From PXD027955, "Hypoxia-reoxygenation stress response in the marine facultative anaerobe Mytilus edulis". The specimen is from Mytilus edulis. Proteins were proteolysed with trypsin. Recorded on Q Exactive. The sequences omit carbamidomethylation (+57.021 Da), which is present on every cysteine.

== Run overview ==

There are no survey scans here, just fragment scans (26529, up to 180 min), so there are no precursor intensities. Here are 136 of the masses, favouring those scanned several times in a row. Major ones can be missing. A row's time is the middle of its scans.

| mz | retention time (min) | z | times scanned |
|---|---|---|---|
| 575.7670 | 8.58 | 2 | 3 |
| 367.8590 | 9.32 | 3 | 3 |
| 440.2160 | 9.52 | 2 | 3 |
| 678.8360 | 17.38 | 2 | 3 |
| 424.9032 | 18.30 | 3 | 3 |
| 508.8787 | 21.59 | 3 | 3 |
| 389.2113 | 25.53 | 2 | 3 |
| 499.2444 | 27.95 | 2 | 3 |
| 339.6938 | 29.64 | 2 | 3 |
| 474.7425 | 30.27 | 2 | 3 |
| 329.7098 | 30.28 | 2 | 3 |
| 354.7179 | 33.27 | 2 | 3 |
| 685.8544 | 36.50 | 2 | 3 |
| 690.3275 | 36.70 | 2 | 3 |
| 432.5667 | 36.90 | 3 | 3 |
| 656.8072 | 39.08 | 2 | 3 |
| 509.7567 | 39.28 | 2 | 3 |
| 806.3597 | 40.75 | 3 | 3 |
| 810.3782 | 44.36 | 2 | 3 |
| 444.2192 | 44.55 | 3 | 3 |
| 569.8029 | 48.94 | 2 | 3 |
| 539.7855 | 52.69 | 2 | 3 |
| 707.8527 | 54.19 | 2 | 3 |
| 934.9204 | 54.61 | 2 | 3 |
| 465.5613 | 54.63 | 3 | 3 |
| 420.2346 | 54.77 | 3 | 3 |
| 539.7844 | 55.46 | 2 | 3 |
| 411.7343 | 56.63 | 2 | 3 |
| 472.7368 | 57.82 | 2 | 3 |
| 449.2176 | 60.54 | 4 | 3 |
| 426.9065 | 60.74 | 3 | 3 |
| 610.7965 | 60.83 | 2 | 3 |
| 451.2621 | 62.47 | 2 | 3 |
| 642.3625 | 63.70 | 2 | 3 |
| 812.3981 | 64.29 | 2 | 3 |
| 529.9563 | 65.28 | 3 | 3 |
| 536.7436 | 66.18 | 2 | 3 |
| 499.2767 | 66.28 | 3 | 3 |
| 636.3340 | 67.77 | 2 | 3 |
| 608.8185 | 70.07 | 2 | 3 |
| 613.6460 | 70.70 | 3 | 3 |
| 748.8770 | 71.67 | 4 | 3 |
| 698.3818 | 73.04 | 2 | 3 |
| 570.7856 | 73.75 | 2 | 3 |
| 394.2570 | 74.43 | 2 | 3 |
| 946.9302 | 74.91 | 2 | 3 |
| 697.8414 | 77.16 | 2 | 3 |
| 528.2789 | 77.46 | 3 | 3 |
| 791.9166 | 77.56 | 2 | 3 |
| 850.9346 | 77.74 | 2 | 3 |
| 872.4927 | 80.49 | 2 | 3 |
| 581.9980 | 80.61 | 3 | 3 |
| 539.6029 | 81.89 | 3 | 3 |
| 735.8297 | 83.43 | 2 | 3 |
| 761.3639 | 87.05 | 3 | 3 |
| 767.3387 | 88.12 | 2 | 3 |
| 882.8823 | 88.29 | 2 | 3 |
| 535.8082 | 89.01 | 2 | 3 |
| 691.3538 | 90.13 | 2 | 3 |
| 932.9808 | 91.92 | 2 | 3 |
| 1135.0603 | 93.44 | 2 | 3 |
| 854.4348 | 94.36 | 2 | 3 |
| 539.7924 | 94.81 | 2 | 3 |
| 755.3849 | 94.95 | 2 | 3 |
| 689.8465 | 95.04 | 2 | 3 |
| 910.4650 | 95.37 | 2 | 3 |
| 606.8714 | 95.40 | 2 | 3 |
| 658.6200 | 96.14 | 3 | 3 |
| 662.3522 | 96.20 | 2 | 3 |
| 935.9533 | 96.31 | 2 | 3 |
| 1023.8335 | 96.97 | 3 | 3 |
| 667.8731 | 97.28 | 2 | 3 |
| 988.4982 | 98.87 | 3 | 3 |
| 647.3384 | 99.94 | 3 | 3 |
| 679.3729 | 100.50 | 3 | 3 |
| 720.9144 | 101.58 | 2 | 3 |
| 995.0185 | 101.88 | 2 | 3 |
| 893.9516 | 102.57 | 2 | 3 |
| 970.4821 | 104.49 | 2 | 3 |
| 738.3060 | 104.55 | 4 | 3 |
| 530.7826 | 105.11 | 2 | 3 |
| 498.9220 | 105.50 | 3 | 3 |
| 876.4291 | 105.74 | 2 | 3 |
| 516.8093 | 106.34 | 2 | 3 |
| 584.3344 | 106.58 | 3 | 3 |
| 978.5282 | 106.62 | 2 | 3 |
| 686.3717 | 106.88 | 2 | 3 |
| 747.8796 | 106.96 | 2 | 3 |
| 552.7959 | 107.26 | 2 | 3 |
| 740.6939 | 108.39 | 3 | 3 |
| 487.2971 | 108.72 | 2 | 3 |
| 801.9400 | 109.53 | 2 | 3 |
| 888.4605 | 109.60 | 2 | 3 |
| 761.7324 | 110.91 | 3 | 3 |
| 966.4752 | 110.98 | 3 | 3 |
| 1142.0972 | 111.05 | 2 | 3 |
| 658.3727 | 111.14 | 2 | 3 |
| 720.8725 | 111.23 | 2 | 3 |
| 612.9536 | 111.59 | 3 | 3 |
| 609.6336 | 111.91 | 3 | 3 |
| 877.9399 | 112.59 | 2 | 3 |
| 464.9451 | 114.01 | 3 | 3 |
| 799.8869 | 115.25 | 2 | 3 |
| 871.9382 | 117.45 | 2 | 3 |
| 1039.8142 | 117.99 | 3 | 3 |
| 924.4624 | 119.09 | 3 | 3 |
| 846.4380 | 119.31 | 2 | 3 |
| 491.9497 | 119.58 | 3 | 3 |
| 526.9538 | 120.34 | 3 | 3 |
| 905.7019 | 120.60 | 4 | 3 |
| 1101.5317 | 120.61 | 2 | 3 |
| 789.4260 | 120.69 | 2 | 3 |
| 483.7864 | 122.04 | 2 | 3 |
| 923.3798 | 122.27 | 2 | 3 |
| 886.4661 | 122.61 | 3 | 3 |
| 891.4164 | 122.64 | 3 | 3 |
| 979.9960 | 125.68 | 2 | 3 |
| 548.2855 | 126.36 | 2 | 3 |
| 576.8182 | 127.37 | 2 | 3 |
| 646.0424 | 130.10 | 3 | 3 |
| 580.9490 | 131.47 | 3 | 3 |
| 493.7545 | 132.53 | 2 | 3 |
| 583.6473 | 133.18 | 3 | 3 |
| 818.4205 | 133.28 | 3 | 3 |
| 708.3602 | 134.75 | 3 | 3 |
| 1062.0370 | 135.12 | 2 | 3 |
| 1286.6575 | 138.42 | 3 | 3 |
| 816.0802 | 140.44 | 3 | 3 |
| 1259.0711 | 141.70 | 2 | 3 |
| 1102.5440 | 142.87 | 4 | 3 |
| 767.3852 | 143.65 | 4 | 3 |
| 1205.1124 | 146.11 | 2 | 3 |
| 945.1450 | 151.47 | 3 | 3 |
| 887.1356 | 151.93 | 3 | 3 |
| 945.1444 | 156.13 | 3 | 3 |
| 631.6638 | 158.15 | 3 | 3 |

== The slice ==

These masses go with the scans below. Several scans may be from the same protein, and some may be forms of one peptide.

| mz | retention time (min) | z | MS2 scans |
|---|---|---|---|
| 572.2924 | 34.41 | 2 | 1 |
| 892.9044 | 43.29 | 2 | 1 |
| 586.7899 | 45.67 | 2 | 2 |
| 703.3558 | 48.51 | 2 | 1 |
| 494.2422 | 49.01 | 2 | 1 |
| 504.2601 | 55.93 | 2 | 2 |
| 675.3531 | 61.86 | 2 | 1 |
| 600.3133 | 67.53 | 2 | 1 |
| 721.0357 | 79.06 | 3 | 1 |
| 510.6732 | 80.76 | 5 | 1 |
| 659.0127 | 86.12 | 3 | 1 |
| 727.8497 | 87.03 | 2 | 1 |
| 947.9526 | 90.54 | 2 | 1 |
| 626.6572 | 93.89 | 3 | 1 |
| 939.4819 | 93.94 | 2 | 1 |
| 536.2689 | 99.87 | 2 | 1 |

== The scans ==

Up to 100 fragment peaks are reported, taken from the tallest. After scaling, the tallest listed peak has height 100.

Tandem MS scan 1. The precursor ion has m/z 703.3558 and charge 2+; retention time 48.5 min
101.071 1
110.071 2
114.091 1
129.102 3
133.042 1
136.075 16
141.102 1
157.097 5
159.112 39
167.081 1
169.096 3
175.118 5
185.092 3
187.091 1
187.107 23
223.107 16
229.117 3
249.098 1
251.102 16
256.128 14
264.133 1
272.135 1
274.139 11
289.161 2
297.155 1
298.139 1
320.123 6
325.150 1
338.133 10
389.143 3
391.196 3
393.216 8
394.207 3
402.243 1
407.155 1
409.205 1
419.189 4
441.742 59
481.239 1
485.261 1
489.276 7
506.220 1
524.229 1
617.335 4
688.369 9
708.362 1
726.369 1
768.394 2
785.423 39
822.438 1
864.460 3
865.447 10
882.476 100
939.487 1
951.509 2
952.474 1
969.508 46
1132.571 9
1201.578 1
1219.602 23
Identified fragments:
mz,ion
101.071,imm(Q)
136.075,imm(Y)
157.097,SP-CO internal
159.112,a2
167.081,SP-H2O internal
169.096,b2-H2O
175.118,y1
185.092,SP internal
187.107,b2
223.107,SY-CO internal
251.102,SY internal
256.128,b3-H2O
272.135,y2-NH3
274.139,b3
289.161,y2
297.155,PAQ internal
320.123,SYS-H2O internal
338.133,SYS internal
393.216,y7++
394.207,PPAQ internal
402.243,y3
419.189,b4-H2O
441.742,y8++
481.239,PPAQS internal
485.261,y9++
489.276,y4
506.220,b5-H2O
524.229,b5
617.335,y5
688.369,y6
768.394,y7-NH3
785.423,y7
864.460,y8-H2O
865.447,y8-NH3
882.476,y8
952.474,y9-NH3
969.508,y9
1132.571,y10
1219.602,y11
Candidate: SVSYSPPAQSINR, probability 0.99
From: ABC-type glutathione-S-conjugate transporter (MEDL_58074, A0A8S3UR05)

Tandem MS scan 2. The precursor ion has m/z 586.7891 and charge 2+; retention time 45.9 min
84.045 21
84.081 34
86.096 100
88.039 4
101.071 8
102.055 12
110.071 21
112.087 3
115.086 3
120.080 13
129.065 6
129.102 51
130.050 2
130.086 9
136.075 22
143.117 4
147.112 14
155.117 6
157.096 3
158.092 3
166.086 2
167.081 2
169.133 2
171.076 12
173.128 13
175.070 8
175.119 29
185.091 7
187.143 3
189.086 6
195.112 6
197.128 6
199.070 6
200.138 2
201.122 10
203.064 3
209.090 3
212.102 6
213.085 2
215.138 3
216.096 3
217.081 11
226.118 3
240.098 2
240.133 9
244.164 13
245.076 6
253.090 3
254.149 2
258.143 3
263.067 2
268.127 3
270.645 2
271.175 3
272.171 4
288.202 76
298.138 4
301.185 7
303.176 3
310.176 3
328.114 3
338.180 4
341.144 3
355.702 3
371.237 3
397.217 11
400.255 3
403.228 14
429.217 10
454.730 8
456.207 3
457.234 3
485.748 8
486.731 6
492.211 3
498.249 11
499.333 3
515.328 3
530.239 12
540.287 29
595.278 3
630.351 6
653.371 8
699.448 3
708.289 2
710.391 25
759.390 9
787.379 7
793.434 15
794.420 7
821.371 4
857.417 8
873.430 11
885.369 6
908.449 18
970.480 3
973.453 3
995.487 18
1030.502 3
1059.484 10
Identified fragments:
mz,ion
86.096,imm(L/I)
88.039,imm(D)
110.071,imm(H)
112.087,imm(R-NH3)
158.092,y1-NH3
173.128,a2
175.070,SD-CO internal
175.119,y1
201.122,b2
203.064,SD internal
253.090,HD internal
263.067,DM[Oxidation] internal
271.175,y2-NH3
288.202,y2
298.138,b3-H2O
355.702,y6++
397.217,y7-CH4SO++
403.228,y3
429.217,y7++
454.730,y8-CH4SO++
456.207,b5-CH4SO
486.731,y8++
540.287,y4
653.371,y5
710.391,y6
793.434,y7-CH4SO
821.371,b8-CH4SO
857.417,y7
885.369,b8
908.449,y8-CH4SO
995.487,y9-CH4SO
1059.484,y9
Candidate: ISDM[Oxidation]GLHDLR, probability 0.99
From: ABC-type glutathione-S-conjugate transporter (MEDL_58074, A0A8S3UR05)

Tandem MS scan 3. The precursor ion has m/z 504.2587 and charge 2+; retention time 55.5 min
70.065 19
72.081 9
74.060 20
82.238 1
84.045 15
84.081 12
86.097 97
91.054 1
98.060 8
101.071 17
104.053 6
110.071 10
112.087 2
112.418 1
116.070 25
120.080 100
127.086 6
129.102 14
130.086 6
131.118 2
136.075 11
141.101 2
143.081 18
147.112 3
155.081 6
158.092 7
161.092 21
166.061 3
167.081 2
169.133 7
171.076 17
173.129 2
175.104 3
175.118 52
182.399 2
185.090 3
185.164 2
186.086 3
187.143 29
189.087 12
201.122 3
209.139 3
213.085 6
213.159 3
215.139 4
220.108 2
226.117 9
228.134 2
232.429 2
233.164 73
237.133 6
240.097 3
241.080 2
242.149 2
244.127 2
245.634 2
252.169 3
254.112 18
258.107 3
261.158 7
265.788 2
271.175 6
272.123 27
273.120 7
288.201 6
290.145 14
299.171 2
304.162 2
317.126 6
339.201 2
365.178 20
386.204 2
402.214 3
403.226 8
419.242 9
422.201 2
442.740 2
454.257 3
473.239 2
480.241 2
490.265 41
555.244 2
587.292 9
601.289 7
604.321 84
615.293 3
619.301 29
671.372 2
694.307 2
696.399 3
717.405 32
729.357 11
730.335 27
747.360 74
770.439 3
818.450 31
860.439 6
Identified fragments:
mz,ion
84.045,imm(E-H2O)
86.097,imm(L/I)
101.071,imm(Q)
112.087,imm(R-NH3)
120.080,imm(F)
158.092,y1-NH3
173.129,SL-CO internal
175.118,y1
201.122,SL internal
233.164,a2
240.097,QE-H2O internal
242.149,IQ internal
245.634,y4++
258.107,QE internal
261.158,b2
273.120,y2-NH3
290.145,y2
365.178,y6-H2O++
386.204,y3-NH3
403.226,y3
473.239,y4-NH3
490.265,y4
601.289,y5-H2O
619.301,y5
729.357,y6-H2O
730.335,y6-NH3
747.360,y6
860.439,y7
Candidate: FIQESLDR, probability 0.90
From: ABC-type glutathione-S-conjugate transporter (MEDL_58074, A0A8S3UR05)
Further peaks fit a co-eluting peptide: STTINAMLR/2 at m/z 503.77, with b2 189.087, y2 288.201, y3 419.242, y5 604.321, y6 717.405, y7 818.450

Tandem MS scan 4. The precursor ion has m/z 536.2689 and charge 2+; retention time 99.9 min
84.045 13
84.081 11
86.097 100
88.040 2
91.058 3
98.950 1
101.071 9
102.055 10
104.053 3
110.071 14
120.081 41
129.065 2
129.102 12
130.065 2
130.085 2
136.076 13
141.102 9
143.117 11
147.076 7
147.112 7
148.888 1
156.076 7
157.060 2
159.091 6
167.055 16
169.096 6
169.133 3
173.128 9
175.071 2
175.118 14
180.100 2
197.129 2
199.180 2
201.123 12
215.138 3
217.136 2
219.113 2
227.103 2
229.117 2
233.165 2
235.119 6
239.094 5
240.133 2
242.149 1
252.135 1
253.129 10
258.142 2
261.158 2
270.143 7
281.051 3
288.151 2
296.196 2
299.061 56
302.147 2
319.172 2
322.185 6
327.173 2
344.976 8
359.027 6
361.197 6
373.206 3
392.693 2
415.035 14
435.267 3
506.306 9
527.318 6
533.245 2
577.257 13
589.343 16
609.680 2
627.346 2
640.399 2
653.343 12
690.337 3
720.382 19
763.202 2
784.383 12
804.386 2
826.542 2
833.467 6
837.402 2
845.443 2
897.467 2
Identified fragments:
mz,ion
86.097,imm(L/I)
104.053,imm(M)
120.081,imm(F)
147.076,a2
157.060,b2-H2O
175.071,b2
175.118,y1
270.143,b3-H2O
288.151,b3
322.185,y2
327.173,y5++
392.693,y6++
435.267,y3
506.306,y4
589.343,y5-CH4SO
653.343,y5
720.382,y6-CH4SO
784.383,y6
833.467,y7-CH4SO
897.467,y7
Candidate: SSLMM[Oxidation]ALFR, probability 0.99
From: ABC-type glutathione-S-conjugate transporter (MEDL_58074, A0A8S3UR05)

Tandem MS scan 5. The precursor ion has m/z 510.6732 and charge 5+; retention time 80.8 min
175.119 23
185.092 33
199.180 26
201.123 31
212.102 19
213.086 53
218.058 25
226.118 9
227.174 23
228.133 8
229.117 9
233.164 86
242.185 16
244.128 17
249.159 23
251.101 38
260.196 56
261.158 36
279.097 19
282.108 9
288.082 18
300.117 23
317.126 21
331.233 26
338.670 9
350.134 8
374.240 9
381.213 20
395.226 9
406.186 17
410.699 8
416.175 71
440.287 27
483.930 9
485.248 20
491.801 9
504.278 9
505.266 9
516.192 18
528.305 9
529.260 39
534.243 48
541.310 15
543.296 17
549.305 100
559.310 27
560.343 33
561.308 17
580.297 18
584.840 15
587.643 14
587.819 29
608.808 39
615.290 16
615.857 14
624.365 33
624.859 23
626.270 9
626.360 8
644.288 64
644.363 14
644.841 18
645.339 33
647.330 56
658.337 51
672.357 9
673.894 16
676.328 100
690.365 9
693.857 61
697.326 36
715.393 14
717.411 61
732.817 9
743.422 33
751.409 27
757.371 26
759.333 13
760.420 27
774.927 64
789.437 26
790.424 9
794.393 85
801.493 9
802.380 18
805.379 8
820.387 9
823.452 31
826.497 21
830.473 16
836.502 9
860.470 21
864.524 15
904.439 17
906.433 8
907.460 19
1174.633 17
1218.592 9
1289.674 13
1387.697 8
Identified fragments:
mz,ion
228.133,GVA internal
233.164,a2
242.185,y2-H2O
244.128,b4-NH3++
260.196,y2
261.158,b2
282.108,PDS-H2O internal
288.082,N[Deamidated]GD internal
300.117,PDS internal
331.233,y3
338.670,b6++
416.175,KN[Deamidated]GD internal
491.801,y9++
504.278,b4
543.296,b5-H2O
549.305,y15+++
560.343,y10++
561.308,b5
587.643,y16+++
615.857,y11-NH3++
624.365,y11++
645.339,b17+++
673.894,y12++
676.328,b6
717.411,y13++
774.927,y14++
823.452,y15++
826.497,y8
904.439,b8
Candidate: FLKN[Deamidated]GDLDPDSVQHRPLEGVAIK, probability 0.98
From: ABC-type glutathione-S-conjugate transporter (MEDL_58074, A0A8S3UR05)

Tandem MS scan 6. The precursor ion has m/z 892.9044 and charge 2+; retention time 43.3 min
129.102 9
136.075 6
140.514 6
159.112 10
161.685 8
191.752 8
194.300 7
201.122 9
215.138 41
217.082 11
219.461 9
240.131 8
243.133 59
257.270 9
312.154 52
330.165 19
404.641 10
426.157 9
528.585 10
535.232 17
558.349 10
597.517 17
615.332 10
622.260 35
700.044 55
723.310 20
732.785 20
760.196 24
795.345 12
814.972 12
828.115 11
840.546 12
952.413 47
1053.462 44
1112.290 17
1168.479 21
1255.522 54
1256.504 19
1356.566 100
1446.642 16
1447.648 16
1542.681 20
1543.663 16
Identified fragments:
mz,ion
129.102,y1-H2O
201.122,VT internal
215.138,a2
217.082,ES internal
243.133,b2
312.154,b3-H2O
330.165,b3
535.232,y5
622.260,y6
723.310,y7
952.413,y10
1053.462,y11
1168.479,y12
1255.522,y13
1356.566,y14
1542.681,y16
Candidate: LESVTSDTGTATSGDESK, probability 0.99
From: ABC-type glutathione-S-conjugate transporter (MEDL_58074, A0A8S3UR05)

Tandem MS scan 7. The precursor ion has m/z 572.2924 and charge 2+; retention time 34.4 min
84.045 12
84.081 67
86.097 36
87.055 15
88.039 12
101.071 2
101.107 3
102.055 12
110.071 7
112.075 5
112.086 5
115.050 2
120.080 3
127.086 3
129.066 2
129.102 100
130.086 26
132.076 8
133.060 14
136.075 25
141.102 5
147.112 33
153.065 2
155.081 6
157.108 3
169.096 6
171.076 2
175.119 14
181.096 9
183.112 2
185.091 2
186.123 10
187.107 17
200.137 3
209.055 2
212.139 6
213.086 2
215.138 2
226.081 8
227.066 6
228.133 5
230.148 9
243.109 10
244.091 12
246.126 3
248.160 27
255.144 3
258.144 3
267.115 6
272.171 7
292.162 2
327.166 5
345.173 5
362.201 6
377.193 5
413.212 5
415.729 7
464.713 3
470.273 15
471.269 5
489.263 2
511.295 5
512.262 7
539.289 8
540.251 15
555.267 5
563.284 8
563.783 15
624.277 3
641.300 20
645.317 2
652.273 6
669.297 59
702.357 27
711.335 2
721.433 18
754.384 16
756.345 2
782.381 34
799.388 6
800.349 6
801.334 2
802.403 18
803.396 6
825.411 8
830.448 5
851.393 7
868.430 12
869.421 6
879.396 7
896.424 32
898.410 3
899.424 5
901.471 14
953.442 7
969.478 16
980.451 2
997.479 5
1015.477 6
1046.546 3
Identified fragments:
mz,ion
84.045,imm(E-H2O)
84.081,imm(K-NH3)
86.097,imm(L/I)
87.055,imm(N)
101.107,imm(K)
102.055,imm(E)
112.086,imm(R-NH3)
129.102,y1-H2O
130.086,y1-NH3
136.075,imm(Y)
147.112,y1
230.148,y2-H2O
248.160,y2
345.173,y3-NH3
362.201,y3
377.193,b3
512.262,a4
540.251,b4
563.284,p-H2O++
563.783,p-NH3++
641.300,a5
652.273,b5-NH3
669.297,b5
754.384,a6
782.381,b6
868.430,a7
879.396,b7-NH3
896.424,b7
969.478,a8
980.451,b8-NH3
997.479,b8
Candidate: RGYYELNTK, probability 0.99
From: ABC-type glutathione-S-conjugate transporter (MEDL_58074, A0A8S3UR05)

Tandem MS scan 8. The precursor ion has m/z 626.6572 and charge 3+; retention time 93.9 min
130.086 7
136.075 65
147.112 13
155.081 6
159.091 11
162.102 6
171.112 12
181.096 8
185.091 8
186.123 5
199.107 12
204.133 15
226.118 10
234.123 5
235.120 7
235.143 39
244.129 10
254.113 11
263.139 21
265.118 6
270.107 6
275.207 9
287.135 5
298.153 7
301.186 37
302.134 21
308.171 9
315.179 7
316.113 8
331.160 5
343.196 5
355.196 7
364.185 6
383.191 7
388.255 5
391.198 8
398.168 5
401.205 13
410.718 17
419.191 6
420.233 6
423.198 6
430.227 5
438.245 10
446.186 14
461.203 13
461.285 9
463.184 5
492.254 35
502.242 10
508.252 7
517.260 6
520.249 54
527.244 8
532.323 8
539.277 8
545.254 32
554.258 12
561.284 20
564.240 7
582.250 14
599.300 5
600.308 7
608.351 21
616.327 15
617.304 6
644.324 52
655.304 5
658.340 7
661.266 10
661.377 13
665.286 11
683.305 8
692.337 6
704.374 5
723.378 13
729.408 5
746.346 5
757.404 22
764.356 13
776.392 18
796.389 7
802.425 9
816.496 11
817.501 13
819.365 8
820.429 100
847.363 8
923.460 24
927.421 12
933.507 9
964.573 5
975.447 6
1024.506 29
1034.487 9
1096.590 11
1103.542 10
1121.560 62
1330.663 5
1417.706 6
Identified fragments:
mz,ion
130.086,y1-NH3
147.112,y1
159.091,imm(W)
226.118,b2-H2O
244.129,b2
275.207,y2
302.134,SDV internal
316.113,DEA internal
331.160,b3
401.205,SDVV internal
430.227,KSDV internal
446.186,b4
461.203,PTFD internal
461.285,y3
463.184,FDEA internal
517.260,a5
527.244,b5-H2O
532.323,y4
545.254,b5
561.284,y9++
616.327,a6
644.324,b6
729.408,a7
757.404,b7
776.392,y6
923.460,y7
1024.506,y8
1103.542,y9-H2O
1121.560,y9
Candidate: DKSDVVIPTFDEAWKK, probability 0.99
From: ABC-type glutathione-S-conjugate transporter (MEDL_58074, A0A8S3UR05)

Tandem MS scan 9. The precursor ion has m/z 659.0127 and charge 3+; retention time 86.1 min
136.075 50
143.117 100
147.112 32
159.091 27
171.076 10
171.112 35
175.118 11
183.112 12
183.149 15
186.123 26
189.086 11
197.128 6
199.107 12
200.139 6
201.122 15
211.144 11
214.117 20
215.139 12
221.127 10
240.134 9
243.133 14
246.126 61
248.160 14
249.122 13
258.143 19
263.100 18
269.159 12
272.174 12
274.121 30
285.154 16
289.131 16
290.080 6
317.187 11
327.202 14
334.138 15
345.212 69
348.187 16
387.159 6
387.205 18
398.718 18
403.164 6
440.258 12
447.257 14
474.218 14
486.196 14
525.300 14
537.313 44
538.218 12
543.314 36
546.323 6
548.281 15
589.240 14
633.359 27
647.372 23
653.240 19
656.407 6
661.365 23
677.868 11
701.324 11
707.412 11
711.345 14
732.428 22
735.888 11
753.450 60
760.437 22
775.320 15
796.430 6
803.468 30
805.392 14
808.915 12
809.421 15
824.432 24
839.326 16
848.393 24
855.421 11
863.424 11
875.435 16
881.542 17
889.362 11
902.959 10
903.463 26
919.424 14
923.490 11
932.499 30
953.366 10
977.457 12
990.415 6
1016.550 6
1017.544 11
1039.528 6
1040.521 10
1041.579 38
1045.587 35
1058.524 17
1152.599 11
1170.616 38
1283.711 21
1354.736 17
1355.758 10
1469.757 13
Identified fragments:
mz,ion
143.117,a2
147.112,y1
171.112,b2
240.134,b3-H2O
248.160,y2
258.143,b3
327.202,y3-H2O
334.138,FDA internal
345.212,y3
403.164,LEC internal
525.300,y5-H2O
543.314,y5
677.868,y12++
753.450,y7
808.915,y14++
809.421,y14++ M+1
855.421,b16-H2O++
881.542,y8
902.959,y16++
1041.579,y9
1152.599,y10-H2O
1170.616,y10
1283.711,y11
1354.736,y12
1469.757,y13
Candidate: GISTFDALECKPLPTPTK, probability 0.99
From: ABC-type glutathione-S-conjugate transporter (MEDL_58074, A0A8S3UR05)

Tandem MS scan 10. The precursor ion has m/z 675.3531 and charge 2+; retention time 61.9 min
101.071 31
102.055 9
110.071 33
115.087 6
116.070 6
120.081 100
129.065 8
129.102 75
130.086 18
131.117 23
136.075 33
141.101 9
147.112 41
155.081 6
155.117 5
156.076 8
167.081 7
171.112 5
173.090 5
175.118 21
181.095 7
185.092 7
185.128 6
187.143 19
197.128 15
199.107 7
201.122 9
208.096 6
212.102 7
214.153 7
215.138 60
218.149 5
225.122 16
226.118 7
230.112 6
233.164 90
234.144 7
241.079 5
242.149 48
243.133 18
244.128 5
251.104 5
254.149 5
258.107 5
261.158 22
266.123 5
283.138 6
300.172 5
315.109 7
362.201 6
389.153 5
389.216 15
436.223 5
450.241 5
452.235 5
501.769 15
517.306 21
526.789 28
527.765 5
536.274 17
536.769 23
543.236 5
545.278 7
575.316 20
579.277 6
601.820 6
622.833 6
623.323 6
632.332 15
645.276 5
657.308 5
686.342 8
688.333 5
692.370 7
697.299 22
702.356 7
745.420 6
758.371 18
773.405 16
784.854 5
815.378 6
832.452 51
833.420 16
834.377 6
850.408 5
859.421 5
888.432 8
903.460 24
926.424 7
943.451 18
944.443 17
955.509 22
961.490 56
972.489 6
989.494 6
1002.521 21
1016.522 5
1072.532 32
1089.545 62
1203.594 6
Against scan 3, this peptide measures about 342.19 Da heavier. Recurring here: scan 3's b2. Moved by the same mass: that scan's y1 to 517.306 (y4 here), y2 to 632.332 (y5 here), y3 to 745.420 (y6 here), y4 to 832.452 (y7 here), y5 to 961.490 (y8 here).
Identified fragments:
mz,ion
101.071,imm(Q)
102.055,imm(E)
120.081,imm(F)
129.102,y1-H2O
130.086,y1-NH3
147.112,y1
233.164,a2
244.128,y2-H2O
261.158,b2
389.216,b3
517.306,y4
536.274,b9-NH3++
536.769,y9-NH3++
545.278,y9++
601.820,y10++
632.332,y5
745.420,y6
832.452,y7
961.490,y8
989.494,b8
1072.532,y9-NH3
1089.545,y9
1203.594,b10
Candidate: FIQESLDRVDK, probability 0.99
From: ABC-type glutathione-S-conjugate transporter (MEDL_58074, A0A8S3UR05)

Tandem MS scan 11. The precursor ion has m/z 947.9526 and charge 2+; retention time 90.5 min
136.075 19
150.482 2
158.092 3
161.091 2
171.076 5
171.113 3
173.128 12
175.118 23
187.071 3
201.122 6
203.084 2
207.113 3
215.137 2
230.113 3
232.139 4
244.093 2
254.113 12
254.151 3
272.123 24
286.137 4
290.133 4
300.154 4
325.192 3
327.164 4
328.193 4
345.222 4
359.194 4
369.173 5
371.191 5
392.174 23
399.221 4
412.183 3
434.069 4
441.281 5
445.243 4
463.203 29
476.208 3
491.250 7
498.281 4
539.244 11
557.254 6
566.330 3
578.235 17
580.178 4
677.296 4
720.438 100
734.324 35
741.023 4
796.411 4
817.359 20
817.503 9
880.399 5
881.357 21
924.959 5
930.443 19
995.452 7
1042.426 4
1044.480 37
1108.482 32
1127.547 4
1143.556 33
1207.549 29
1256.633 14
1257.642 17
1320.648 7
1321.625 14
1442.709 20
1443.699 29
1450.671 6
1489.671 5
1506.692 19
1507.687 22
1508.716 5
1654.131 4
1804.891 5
Identified fragments:
mz,ion
158.092,y1-NH3
161.091,a2
171.076,b2-H2O
175.118,y1
272.123,b3-H2O
286.137,VGE internal
290.133,b3
300.154,GEI internal
371.191,b4-H2O
399.221,VGEI internal
463.203,y3
557.254,b6-H2O
578.235,y4
677.296,y5
734.324,y6
817.359,y7-CH4SO
881.357,y7
930.443,y8-CH4SO
1044.480,y9-CH4SO
1108.482,y9
1143.556,b11-H2O
1207.549,y10
1256.633,y11-CH4SO
1257.642,y11-CH4SO M+1
1320.648,y11
1489.671,y13-NH3
1506.692,y13
1507.687,y13 M+1
Candidate: TSTVGEIVNLM[Oxidation]GVDCQR, probability 0.99
From: ABC-type glutathione-S-conjugate transporter (MEDL_58074, A0A8S3UR05)

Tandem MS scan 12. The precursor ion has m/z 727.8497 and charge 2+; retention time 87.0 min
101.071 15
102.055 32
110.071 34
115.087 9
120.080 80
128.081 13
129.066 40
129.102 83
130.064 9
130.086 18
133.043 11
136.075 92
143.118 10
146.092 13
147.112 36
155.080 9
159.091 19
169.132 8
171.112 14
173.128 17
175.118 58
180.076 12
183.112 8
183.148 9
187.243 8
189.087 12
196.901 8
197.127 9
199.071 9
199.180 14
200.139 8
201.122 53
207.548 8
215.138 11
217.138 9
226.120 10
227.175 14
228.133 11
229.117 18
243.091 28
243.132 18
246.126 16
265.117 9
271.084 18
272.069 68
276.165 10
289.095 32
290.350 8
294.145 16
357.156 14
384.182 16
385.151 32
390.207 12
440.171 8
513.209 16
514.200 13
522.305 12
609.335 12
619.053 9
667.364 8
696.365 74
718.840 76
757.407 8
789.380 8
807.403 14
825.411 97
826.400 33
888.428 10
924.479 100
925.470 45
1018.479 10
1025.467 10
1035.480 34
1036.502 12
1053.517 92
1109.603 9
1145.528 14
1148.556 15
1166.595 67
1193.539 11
Identified fragments:
mz,ion
101.071,a1
102.055,imm(E)
120.080,imm(F)
133.043,imm(C(cam))
173.128,LS-CO internal
175.118,y1
183.112,LS-H2O internal
201.122,LS internal
215.138,LE-CO internal
229.117,EV internal
243.132,LE internal
271.084,b2-H2O
272.069,b2-NH3
289.095,b2
385.151,b3-NH3
513.209,b4-H2O
514.200,b4-NH3
522.305,y4
609.335,y5
696.365,y6
718.840,p-H2O++
807.403,y7-H2O
825.411,y7
924.479,y8
1036.502,y9-NH3
1053.517,y9
1166.595,y10
1193.539,b10
Candidate: QCLEVESSFLSR, probability 0.99
From: ABC-type glutathione-S-conjugate transporter (MEDL_58074, A0A8S3UR05)

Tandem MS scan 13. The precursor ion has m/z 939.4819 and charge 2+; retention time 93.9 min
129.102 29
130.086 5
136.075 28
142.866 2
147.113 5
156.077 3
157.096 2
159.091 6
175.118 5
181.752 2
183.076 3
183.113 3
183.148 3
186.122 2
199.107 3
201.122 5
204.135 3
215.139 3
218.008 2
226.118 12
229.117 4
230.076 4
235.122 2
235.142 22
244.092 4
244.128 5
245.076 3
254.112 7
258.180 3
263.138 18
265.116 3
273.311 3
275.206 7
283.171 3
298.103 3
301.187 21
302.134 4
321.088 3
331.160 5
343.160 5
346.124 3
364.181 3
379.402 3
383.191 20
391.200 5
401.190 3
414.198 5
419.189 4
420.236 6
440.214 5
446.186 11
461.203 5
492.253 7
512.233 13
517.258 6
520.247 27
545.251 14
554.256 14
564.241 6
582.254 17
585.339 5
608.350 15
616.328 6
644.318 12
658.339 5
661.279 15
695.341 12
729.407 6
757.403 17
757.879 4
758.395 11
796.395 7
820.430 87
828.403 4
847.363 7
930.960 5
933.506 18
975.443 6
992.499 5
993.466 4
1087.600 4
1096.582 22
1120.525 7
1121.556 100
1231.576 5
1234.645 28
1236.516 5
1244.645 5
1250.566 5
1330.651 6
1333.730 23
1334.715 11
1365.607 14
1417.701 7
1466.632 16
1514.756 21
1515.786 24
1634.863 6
The same neutral mass as scan 8, in a different charge state and at about the same time. The peaks in common include that scan's b3, b4, b5, b6, b7, y1, y2 and y9.
Identified fragments:
mz,ion
129.102,y1-H2O
130.086,y1-NH3
147.113,y1
159.091,imm(W)
226.118,b2-H2O
244.128,b2
258.180,y2-NH3
275.206,y2
302.134,SDV internal
331.160,b3
446.186,b4
461.203,PTFD internal
517.258,a5
545.251,b5
616.328,a6
644.318,b6
661.279,PTFDEA internal
729.407,a7
757.403,b7
930.960,p-NH3++
1121.556,y9
1234.645,y10
1333.730,y11
1417.701,b13
1634.863,y14
Candidate: DKSDVVIPTFDEAWKK, probability 0.99
From: ABC-type glutathione-S-conjugate transporter (MEDL_58074, A0A8S3UR05)

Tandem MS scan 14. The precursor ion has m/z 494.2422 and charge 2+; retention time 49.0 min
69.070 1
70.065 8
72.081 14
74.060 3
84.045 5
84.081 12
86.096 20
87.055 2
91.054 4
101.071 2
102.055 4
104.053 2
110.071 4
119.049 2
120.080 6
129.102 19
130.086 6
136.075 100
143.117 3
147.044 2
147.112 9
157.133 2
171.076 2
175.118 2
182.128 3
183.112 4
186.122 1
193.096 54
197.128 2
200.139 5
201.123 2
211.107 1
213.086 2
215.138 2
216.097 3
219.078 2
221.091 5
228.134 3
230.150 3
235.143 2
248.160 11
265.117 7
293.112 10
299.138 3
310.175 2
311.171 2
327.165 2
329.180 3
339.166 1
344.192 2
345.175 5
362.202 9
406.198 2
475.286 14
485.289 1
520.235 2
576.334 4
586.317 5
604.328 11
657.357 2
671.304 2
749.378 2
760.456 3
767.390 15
Relative to scan 7, this peptide measures about 156.10 Da lighter. The peaks in common include scan 7's y1, y2 and y3. Moved by the same mass: scan 7's b3 to 221.091 (b2 here).
Identified fragments:
mz,ion
74.060,imm(T)
84.045,imm(E-H2O)
84.081,imm(K-NH3)
86.096,imm(L/I)
87.055,imm(N)
102.055,imm(E)
129.102,y1-H2O
130.086,y1-NH3
136.075,imm(Y)
147.112,y1
193.096,a2
200.139,LN-CO internal
216.097,NT internal
221.091,b2
228.134,LN internal
230.150,y2-H2O
248.160,y2
265.117,YE-CO internal
293.112,YE internal
311.171,LNT-H2O internal
329.180,LNT internal
344.192,y3-H2O
345.175,y3-NH3
362.202,y3
406.198,YEL internal
475.286,y4
520.235,YELN internal
586.317,y5-H2O
604.328,y5
749.378,y6-H2O
767.390,y6
Candidate: GYYELNTK, probability 0.99
From: ABC-type glutathione-S-conjugate transporter (MEDL_58074, A0A8S3UR05)

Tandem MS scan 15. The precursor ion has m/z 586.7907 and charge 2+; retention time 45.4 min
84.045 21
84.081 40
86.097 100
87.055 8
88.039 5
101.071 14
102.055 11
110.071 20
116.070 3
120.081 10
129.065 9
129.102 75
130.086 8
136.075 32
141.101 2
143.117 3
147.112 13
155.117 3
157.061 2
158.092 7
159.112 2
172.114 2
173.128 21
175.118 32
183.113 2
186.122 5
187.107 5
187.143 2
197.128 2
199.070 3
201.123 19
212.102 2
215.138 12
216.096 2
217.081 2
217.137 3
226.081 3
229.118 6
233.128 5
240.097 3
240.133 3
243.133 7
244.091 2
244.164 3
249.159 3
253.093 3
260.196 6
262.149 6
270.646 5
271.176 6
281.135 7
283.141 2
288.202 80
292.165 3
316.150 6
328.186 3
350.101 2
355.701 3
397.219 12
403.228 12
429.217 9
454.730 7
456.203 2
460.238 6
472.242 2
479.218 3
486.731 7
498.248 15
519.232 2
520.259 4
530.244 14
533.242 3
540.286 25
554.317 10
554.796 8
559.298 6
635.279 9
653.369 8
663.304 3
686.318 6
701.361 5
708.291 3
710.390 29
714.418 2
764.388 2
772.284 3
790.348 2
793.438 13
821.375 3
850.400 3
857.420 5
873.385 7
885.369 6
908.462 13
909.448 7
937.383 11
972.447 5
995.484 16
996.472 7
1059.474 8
The same precursor as scan 2. The peaks in common include that scan's y4, y5, y6, y6++, y7, y7++, y8++ and y9.
Identified fragments:
mz,ion
86.097,imm(L/I)
88.039,imm(D)
110.071,imm(H)
158.092,y1-NH3
173.128,a2
175.118,y1
183.113,b2-H2O
201.123,b2
229.118,DL internal
253.093,HD internal
271.176,y2-NH3
288.202,y2
316.150,b3
350.101,SDM[Oxidation] internal
355.701,y6++
397.219,y7-CH4SO++
403.228,y3
429.217,y7++
454.730,y8-CH4SO++
486.731,y8++
498.248,y9-CH4SO++
530.244,y9++
540.286,y4
653.369,y5
710.390,y6
821.375,b8-CH4SO
857.420,y7
885.369,b8
972.447,y8
995.484,y9-CH4SO
1059.474,y9
Candidate: ISDM[Oxidation]GLHDLR, probability 0.99
From: ABC-type glutathione-S-conjugate transporter (MEDL_58074, A0A8S3UR05)

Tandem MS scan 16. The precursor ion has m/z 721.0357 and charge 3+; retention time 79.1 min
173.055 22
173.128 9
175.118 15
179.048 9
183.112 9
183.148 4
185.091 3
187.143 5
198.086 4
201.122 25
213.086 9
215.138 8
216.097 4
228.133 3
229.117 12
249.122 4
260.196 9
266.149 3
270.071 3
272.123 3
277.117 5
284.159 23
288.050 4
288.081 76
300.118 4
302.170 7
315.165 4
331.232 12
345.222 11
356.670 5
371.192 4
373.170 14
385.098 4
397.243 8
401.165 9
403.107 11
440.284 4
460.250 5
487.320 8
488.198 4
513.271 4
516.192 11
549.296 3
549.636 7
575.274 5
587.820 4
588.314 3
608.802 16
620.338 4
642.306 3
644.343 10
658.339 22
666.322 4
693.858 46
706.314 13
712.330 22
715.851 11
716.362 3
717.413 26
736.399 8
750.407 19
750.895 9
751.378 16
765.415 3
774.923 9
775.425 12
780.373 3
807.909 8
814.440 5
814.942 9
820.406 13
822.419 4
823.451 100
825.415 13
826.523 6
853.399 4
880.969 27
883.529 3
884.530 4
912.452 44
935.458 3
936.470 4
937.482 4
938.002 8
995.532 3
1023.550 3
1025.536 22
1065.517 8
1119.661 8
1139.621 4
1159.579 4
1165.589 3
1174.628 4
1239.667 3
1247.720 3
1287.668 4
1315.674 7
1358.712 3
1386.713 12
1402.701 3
Against scan 5, this peptide measures about 388.24 Da lighter. The peaks in common include that scan's y2, y3, y13++, y14++ and y15++. Moved by the same mass: scan 5's b6 to 288.081 (b3 here), b8 to 516.192 (b5 here).
Identified fragments:
mz,ion
173.055,b2
228.133,GVA internal
260.196,y2
270.071,b3-H2O
288.081,b3
300.118,PDS internal
315.165,SVQ internal
331.232,y3
373.170,a4
401.165,b4
487.320,y5
488.198,a5
516.192,b5
717.413,y13++
774.923,y14++
775.425,y14++ M+1
814.440,y15-H2O++
814.942,y15-NH3++
823.451,y15++
880.969,y16++
1119.661,y10
1247.720,y11
Candidate: N[Deamidated]GDLDPDSVQHRPLEGVAIK, probability 0.98
From: ABC-type glutathione-S-conjugate transporter (MEDL_58074, A0A8S3UR05)

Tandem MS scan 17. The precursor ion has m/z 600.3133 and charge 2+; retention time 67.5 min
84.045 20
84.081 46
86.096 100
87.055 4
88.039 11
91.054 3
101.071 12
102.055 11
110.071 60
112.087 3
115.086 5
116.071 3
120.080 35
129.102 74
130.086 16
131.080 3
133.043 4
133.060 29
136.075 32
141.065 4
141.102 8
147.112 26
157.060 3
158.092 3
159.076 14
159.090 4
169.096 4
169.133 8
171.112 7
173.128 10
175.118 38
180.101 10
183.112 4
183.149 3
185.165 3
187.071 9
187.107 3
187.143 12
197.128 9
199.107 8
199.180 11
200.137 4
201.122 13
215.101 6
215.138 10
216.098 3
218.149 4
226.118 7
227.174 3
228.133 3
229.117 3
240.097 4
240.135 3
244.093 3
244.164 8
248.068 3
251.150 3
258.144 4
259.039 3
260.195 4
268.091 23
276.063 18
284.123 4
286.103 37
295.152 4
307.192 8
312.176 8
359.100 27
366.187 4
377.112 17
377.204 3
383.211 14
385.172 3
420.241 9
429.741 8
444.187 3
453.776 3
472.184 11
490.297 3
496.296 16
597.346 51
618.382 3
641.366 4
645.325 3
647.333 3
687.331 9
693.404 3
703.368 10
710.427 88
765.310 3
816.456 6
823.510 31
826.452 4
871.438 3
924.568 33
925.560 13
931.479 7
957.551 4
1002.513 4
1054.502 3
Identified fragments:
mz,ion
86.096,imm(L/I)
88.039,a1
110.071,imm(H)
112.087,imm(R-NH3)
133.043,imm(C(cam))
158.092,y1-NH3
175.118,y1
187.143,TI-CO internal
197.128,TI-H2O internal
199.180,IL-CO internal
215.138,TI internal
227.174,IL internal
248.068,a2
276.063,b2
295.152,y2-NH3
312.176,y2
359.100,b3-H2O
366.187,y3-NH3
377.112,b3
383.211,y3
453.776,y8-H2O++
472.184,b4-H2O
496.296,y4
597.346,y5
693.404,y6-NH3
710.427,y6
823.510,y7
Candidate: DCTILTIAHR, probability 0.99
From: ABC-type glutathione-S-conjugate transporter (MEDL_58074, A0A8S3UR05)

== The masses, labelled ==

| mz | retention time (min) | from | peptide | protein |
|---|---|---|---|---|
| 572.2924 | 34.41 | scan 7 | RGYYELNTK | ABC-type glutathione-S-conjugate transporter (A0A8S3UR05) |
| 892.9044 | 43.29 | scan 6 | LESVTSDTGTATSGDESK | ABC-type glutathione-S-conjugate transporter (A0A8S3UR05) |
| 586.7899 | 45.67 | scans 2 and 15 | ISDM[Oxidation]GLHDLR | ABC-type glutathione-S-conjugate transporter (A0A8S3UR05) |
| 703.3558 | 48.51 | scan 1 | SVSYSPPAQSINR | ABC-type glutathione-S-conjugate transporter (A0A8S3UR05) |
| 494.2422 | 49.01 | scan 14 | GYYELNTK | ABC-type glutathione-S-conjugate transporter (A0A8S3UR05) |
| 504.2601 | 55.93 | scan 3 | FIQESLDR | ABC-type glutathione-S-conjugate transporter (A0A8S3UR05) |
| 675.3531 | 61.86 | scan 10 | FIQESLDRVDK | ABC-type glutathione-S-conjugate transporter (A0A8S3UR05) |
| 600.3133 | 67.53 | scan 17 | DCTILTIAHR | ABC-type glutathione-S-conjugate transporter (A0A8S3UR05) |
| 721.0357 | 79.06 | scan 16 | N[Deamidated]GDLDPDSVQHRPLEGVAIK | ABC-type glutathione-S-conjugate transporter (A0A8S3UR05) |
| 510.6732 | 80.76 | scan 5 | FLKN[Deamidated]GDLDPDSVQHRPLEGVAIK | ABC-type glutathione-S-conjugate transporter (A0A8S3UR05) |
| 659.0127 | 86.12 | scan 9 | GISTFDALECKPLPTPTK | ABC-type glutathione-S-conjugate transporter (A0A8S3UR05) |
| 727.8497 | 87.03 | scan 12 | QCLEVESSFLSR | ABC-type glutathione-S-conjugate transporter (A0A8S3UR05) |
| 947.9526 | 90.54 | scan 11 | TSTVGEIVNLM[Oxidation]GVDCQR | ABC-type glutathione-S-conjugate transporter (A0A8S3UR05) |
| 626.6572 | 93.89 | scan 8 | DKSDVVIPTFDEAWKK | ABC-type glutathione-S-conjugate transporter (A0A8S3UR05) |
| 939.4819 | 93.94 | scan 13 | DKSDVVIPTFDEAWKK | ABC-type glutathione-S-conjugate transporter (A0A8S3UR05) |
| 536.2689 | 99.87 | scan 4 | SSLMM[Oxidation]ALFR | ABC-type glutathione-S-conjugate transporter (A0A8S3UR05) |

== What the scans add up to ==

- Scans 1, 2, 3, 4, 5, 6, 7, 8, 9, 10, 11, 12, 13, 14, 15, 16 and 17: 15 peptides of ABC-type glutathione-S-conjugate transporter (MEDL_58074, A0A8S3UR05). These scans cover residues 107-127, 157-172, 184-196, 339-355, 583-605, 860-877, 895-912, 1141-1151, 1299-1307, 1323-1332 and 1639-1648 of its 1942 residues.